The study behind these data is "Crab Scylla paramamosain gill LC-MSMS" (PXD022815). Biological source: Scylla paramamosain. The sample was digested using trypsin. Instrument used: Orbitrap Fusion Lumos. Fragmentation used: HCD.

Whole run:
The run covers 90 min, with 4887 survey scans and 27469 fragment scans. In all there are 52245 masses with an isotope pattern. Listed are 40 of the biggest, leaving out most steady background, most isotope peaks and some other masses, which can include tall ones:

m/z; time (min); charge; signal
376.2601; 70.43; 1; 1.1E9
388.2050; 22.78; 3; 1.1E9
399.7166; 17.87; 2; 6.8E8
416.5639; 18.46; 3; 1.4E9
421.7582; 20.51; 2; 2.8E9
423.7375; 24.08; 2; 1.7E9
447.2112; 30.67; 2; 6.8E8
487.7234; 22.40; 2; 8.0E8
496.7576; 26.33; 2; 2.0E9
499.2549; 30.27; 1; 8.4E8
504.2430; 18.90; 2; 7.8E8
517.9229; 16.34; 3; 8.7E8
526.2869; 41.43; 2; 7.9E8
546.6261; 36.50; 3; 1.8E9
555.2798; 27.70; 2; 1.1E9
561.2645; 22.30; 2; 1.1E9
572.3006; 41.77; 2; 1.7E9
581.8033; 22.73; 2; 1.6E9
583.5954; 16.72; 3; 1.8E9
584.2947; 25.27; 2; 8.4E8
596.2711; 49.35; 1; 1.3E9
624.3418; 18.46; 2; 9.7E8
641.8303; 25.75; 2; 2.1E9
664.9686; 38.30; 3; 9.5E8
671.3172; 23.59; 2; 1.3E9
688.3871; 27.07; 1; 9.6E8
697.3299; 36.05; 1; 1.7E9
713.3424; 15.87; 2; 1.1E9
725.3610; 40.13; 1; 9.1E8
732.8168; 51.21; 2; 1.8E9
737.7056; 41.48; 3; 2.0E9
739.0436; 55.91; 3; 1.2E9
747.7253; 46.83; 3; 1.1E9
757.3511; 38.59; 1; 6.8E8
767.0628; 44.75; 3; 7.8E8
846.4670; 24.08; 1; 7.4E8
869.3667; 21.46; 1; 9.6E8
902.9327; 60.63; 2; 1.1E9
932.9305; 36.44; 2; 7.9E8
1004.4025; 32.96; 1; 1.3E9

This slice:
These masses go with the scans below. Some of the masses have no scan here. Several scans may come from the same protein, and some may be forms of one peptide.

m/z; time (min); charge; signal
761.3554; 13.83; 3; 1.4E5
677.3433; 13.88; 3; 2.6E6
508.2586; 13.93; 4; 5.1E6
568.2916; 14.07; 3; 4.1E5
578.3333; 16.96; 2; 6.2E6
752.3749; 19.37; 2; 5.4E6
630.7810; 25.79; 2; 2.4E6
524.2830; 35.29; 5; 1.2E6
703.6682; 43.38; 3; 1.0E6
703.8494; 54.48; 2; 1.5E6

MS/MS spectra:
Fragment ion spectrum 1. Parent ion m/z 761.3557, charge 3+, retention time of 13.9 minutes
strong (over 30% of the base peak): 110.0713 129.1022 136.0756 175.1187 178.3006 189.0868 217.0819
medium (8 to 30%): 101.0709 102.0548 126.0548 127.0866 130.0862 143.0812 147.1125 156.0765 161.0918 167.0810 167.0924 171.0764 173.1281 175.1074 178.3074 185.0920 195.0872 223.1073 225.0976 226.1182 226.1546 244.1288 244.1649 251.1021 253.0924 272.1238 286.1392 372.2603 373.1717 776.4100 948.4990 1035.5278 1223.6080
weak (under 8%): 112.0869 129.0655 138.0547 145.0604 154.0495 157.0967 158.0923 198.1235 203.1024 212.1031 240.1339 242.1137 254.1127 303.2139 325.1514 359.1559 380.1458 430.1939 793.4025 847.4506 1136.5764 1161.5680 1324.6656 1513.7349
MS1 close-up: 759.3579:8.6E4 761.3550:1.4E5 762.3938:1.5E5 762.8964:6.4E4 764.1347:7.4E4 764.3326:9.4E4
Peak assignments:
m/z 147.1125: y1
m/z 244.1649: y2
m/z 372.2603: y3
m/z 776.4100: y7
m/z 847.4506: y8
m/z 948.4990: y9
m/z 1035.5278: y10
m/z 1136.5764: y11
m/z 1223.6080: y12
m/z 1324.6656: y13
m/z 217.0819: b2
m/z 380.1458: b3
m/z 129.1022: y1-H2O
m/z 130.0862: y1-NH3
m/z 226.1546: y2-H2O
m/z 189.0868: a2
m/z 102.0548: Imm-E
m/z 136.0756: Imm-Y
Suggested sequence: SEYSTTTTSTSTSTASTTDKPK
ID confidence: high, 99%
Runners-up: n/a
Protein: Calponin-homology (CH) domain-containing protein (O3P69_019218, A0AAW0SWZ8)

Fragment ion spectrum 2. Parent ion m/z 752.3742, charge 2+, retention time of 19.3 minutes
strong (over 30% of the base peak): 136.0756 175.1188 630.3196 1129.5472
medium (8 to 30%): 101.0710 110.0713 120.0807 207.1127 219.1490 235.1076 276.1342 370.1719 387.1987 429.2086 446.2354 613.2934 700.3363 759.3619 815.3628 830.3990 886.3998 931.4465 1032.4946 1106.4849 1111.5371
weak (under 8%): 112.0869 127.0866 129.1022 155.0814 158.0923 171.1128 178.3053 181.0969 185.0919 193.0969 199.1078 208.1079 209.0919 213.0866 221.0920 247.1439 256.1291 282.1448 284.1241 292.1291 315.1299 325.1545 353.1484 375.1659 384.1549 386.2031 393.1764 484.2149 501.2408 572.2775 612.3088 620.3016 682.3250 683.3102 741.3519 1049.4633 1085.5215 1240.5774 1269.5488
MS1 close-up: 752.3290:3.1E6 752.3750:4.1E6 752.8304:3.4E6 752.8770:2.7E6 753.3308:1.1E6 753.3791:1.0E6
Peak assignments:
m/z 175.1188: y1
m/z 446.2354: y4
m/z 630.3196: y6
m/z 759.3619: y7
m/z 830.3990: y8
m/z 931.4465: y9
m/z 1032.4946: y10
m/z 1129.5472: y11
m/z 247.1439: b2
m/z 158.0923: y1-NH3
m/z 429.2086: y4-NH3
m/z 612.3088: y6-H2O
m/z 613.2934: y6-NH3
m/z 741.3519: y7-H2O
m/z 1111.5371: y11-H2O
m/z 1240.5774: y12-NH3
m/z 620.3016: y12-H2O++
m/z 219.1490: a2
m/z 171.1128: int. PT-CO
m/z 181.0969: int. PT-H2O
m/z 185.0919: int. PS
m/z 199.1078: int. PT
m/z 276.1342: int. FQ
m/z 282.1448: int. PSP
m/z 101.0710: Imm-Q
m/z 112.0869: Imm-R-NH3
m/z 120.0807: Imm-F
Suggested sequence: VFQPTTAEPSPSSR
ID confidence: high, 99%
Runners-up: n/a
Protein: Calponin-homology (CH) domain-containing protein (O3P69_019218, A0AAW0SWZ8)

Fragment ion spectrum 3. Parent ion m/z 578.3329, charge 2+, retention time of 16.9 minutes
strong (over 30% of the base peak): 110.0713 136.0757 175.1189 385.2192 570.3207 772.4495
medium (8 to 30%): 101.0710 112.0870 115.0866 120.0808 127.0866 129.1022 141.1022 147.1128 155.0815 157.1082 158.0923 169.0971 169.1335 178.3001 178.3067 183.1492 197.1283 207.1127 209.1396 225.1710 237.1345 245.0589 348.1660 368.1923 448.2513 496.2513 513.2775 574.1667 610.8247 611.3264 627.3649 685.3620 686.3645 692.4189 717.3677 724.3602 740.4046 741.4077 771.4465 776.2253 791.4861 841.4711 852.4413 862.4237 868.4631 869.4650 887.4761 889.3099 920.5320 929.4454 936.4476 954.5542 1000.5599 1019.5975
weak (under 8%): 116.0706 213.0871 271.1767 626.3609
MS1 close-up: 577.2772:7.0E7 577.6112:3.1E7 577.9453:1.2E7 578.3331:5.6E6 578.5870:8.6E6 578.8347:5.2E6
Peak assignments:
m/z 175.1189: y1
m/z 771.4465: y6
m/z 385.2192: b3
m/z 513.2775: b4
m/z 626.3609: b5
m/z 740.4046: b6
m/z 868.4631: b7
m/z 157.1082: y1-H2O
m/z 158.0923: y1-NH3
m/z 271.1767: y2-NH3
m/z 368.1923: b3-NH3
m/z 496.2513: b4-NH3
m/z 101.0710: Imm-Q
m/z 112.0870: Imm-R-NH3
Suggested sequence: RVEQLNQLR
ID confidence: high, 99%
Runners-up: n/a
Protein: Septin-type G domain-containing protein (O3P69_008795, A0AAW0TNP1)

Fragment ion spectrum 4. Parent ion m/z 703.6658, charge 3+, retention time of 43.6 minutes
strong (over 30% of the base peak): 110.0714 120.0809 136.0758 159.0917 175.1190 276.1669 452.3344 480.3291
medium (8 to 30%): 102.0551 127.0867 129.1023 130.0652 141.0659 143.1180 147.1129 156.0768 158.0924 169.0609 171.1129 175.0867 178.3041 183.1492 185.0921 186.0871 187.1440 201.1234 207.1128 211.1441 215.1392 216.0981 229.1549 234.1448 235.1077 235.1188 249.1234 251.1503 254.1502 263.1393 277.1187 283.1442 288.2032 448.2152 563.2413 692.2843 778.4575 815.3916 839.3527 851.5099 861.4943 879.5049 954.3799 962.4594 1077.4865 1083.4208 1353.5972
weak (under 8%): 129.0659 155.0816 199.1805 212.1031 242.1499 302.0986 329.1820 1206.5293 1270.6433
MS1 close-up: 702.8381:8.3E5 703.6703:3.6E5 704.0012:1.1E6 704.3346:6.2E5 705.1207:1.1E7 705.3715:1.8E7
Peak assignments:
m/z 175.1190: y1
m/z 276.1669: y2
m/z 448.2152: y4
m/z 563.2413: y5
m/z 692.2843: y6
m/z 839.3527: y7
m/z 954.3799: y8
m/z 1083.4208: y9
m/z 480.3291: b4
m/z 778.4575: b7
m/z 879.5049: b8
m/z 1270.6433: b11
m/z 158.0924: y1-NH3
m/z 216.0981: y4-NH3++
m/z 127.0867: b2-NH3++
m/z 861.4943: b8-H2O
m/z 452.3344: a4
m/z 851.5099: a8
m/z 302.0986: int. EDG
m/z 102.0551: Imm-E
m/z 120.0809: Imm-F
Suggested sequence: RLPIPSNTFEDFEDGDTR
ID confidence: high, 99%
Runners-up: n/a
Protein: Dystroglycan 1 (O3P69_012857, A0AAW0TTL6)

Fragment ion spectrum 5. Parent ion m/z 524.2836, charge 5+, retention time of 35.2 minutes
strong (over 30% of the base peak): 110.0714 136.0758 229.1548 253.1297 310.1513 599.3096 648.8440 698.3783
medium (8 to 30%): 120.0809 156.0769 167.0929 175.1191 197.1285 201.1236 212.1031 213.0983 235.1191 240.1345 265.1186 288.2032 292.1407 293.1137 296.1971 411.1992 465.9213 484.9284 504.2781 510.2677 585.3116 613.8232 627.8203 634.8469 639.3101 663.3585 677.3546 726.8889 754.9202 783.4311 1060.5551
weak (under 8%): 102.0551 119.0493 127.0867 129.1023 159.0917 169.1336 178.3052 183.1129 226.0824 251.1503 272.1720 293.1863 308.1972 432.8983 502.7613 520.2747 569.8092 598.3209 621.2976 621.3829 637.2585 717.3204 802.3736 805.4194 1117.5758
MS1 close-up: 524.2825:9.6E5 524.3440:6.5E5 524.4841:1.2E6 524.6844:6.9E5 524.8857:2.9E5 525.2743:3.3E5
Peak assignments: none
Suggested sequence: no confident match

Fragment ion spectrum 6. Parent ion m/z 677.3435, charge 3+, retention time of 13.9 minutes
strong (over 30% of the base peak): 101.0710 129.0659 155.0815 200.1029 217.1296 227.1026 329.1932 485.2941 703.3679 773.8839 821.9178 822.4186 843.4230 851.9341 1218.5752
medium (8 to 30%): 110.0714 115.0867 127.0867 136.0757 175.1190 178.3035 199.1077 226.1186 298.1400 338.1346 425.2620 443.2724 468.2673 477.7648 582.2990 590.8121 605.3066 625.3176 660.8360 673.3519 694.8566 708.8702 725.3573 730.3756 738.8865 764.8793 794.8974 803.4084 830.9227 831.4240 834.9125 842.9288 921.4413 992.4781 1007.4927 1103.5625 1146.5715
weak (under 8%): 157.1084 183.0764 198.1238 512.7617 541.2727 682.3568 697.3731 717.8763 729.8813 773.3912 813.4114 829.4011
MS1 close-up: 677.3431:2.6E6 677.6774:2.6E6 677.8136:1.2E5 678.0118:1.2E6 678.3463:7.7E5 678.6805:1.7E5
Peak assignments:
m/z 175.1190: y1
m/z 329.1932: y3
m/z 485.2941: y4
m/z 697.3731: y6
m/z 477.7648: y8++
m/z 590.8121: y10++
m/z 703.3679: y12++
m/z 738.8865: y13++
m/z 803.4084: y14++
m/z 851.9341: y15++
m/z 129.0659: b2
m/z 200.1029: b3
m/z 157.1084: y1-H2O
m/z 468.2673: y4-NH3
m/z 582.2990: y10-NH3++
m/z 694.8566: y12-NH3++
m/z 729.8813: y13-H2O++
m/z 730.3756: y13-NH3++
m/z 794.8974: y14-NH3++
m/z 842.9288: y15-H2O++
m/z 843.4230: y15-NH3++
m/z 101.0710: a2
m/z 127.0867: int. PG-CO
m/z 155.0815: int. PG
m/z 198.1238: int. QP-CO
m/z 199.1077: int. PE-CO
m/z 226.1186: int. QP
m/z 227.1026: int. PE
m/z 298.1400: int. PEA
Suggested sequence: GAAQPEAPQPETRPDRPGR
ID confidence: high, 99%
Runners-up: n/a
Protein: Calponin-homology (CH) domain-containing protein (O3P69_019218, A0AAW0SWZ8)

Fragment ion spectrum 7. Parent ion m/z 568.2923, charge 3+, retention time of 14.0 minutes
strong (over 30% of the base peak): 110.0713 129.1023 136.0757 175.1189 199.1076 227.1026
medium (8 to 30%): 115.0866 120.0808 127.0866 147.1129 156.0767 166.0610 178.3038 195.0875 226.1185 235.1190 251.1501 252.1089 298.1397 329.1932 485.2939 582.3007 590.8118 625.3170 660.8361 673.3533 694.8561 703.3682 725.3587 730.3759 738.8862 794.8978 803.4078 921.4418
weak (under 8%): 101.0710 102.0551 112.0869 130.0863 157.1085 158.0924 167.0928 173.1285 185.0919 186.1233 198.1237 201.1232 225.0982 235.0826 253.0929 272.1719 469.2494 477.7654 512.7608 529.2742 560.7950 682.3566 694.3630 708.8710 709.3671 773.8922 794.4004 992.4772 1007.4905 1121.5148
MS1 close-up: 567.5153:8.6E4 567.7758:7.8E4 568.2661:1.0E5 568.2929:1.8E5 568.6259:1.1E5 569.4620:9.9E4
Against scan 6, this peptide measures about 327.15 Da lighter. Recurring here: that scan's y1, y3, y4, y8++, y10++, y12++, y13++ and y14++.
Peak assignments:
m/z 175.1189: y1
m/z 329.1932: y3
m/z 485.2939: y4
m/z 477.7654: y8++
m/z 590.8118: y10++
m/z 703.3682: y12++
m/z 738.8862: y13++
m/z 803.4078: y14++
m/z 227.1026: b2
m/z 298.1397: b3
m/z 157.1085: y1-H2O
m/z 158.0924: y1-NH3
m/z 469.2494: y8-NH3++
m/z 694.3630: y12-H2O++
m/z 694.8561: y12-NH3++
m/z 730.3759: y13-NH3++
m/z 794.4004: y14-H2O++
m/z 794.8978: y14-NH3++
m/z 199.1076: a2
m/z 709.3671: int. PQPETR
m/z 101.0710: Imm-Q
m/z 102.0551: Imm-E
m/z 112.0869: Imm-R-NH3
Suggested sequence: PEAPQPETRPDRPGR
ID confidence: high, 99%
Runners-up: n/a
Protein: Calponin-homology (CH) domain-containing protein (O3P69_019218, A0AAW0SWZ8)

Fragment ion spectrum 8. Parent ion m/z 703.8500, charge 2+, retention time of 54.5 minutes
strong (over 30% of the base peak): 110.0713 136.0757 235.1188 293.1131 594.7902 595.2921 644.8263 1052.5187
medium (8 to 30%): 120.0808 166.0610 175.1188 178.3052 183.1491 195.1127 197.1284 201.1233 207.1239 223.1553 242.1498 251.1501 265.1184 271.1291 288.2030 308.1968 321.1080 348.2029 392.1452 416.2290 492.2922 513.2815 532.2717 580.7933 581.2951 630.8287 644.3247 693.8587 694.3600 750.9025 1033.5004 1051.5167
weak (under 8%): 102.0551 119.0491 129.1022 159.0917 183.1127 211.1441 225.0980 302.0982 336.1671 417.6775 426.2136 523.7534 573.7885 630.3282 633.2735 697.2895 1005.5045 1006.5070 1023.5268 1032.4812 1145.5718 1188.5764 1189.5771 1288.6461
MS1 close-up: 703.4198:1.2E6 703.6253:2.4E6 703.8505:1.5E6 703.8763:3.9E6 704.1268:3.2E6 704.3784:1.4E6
Peak assignments: none
Suggested sequence: no confident match

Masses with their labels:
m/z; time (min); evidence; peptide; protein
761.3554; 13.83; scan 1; SEYSTTTTSTSTSTASTTDKPK; Calponin-homology (CH) domain-containing protein (A0AAW0SWZ8)
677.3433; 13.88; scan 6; GAAQPEAPQPETRPDRPGR; Calponin-homology (CH) domain-containing protein (A0AAW0SWZ8)
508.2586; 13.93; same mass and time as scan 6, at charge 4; GAAQPEAPQPETRPDRPGR; Calponin-homology (CH) domain-containing protein (A0AAW0SWZ8)
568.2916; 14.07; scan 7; PEAPQPETRPDRPGR; Calponin-homology (CH) domain-containing protein (A0AAW0SWZ8)
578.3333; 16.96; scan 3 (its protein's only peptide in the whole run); RVEQLNQLR; Septin-type G domain-containing protein (A0AAW0TNP1) (rests on one peptide)
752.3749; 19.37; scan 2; VFQPTTAEPSPSSR; Calponin-homology (CH) domain-containing protein (A0AAW0SWZ8)
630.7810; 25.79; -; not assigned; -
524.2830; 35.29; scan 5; not assigned; -
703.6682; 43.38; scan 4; RLPIPSNTFEDFEDGDTR; Dystroglycan 1 (A0AAW0TTL6)
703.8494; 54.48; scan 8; not assigned; -

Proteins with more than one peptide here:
- Scans 1, 2, 6 and 7: 4 peptides of Calponin-homology (CH) domain-containing protein (O3P69_019218, A0AAW0SWZ8). These scans cover residues 1988-2006, 2518-2531 and 2832-2853 of its 3357 residues.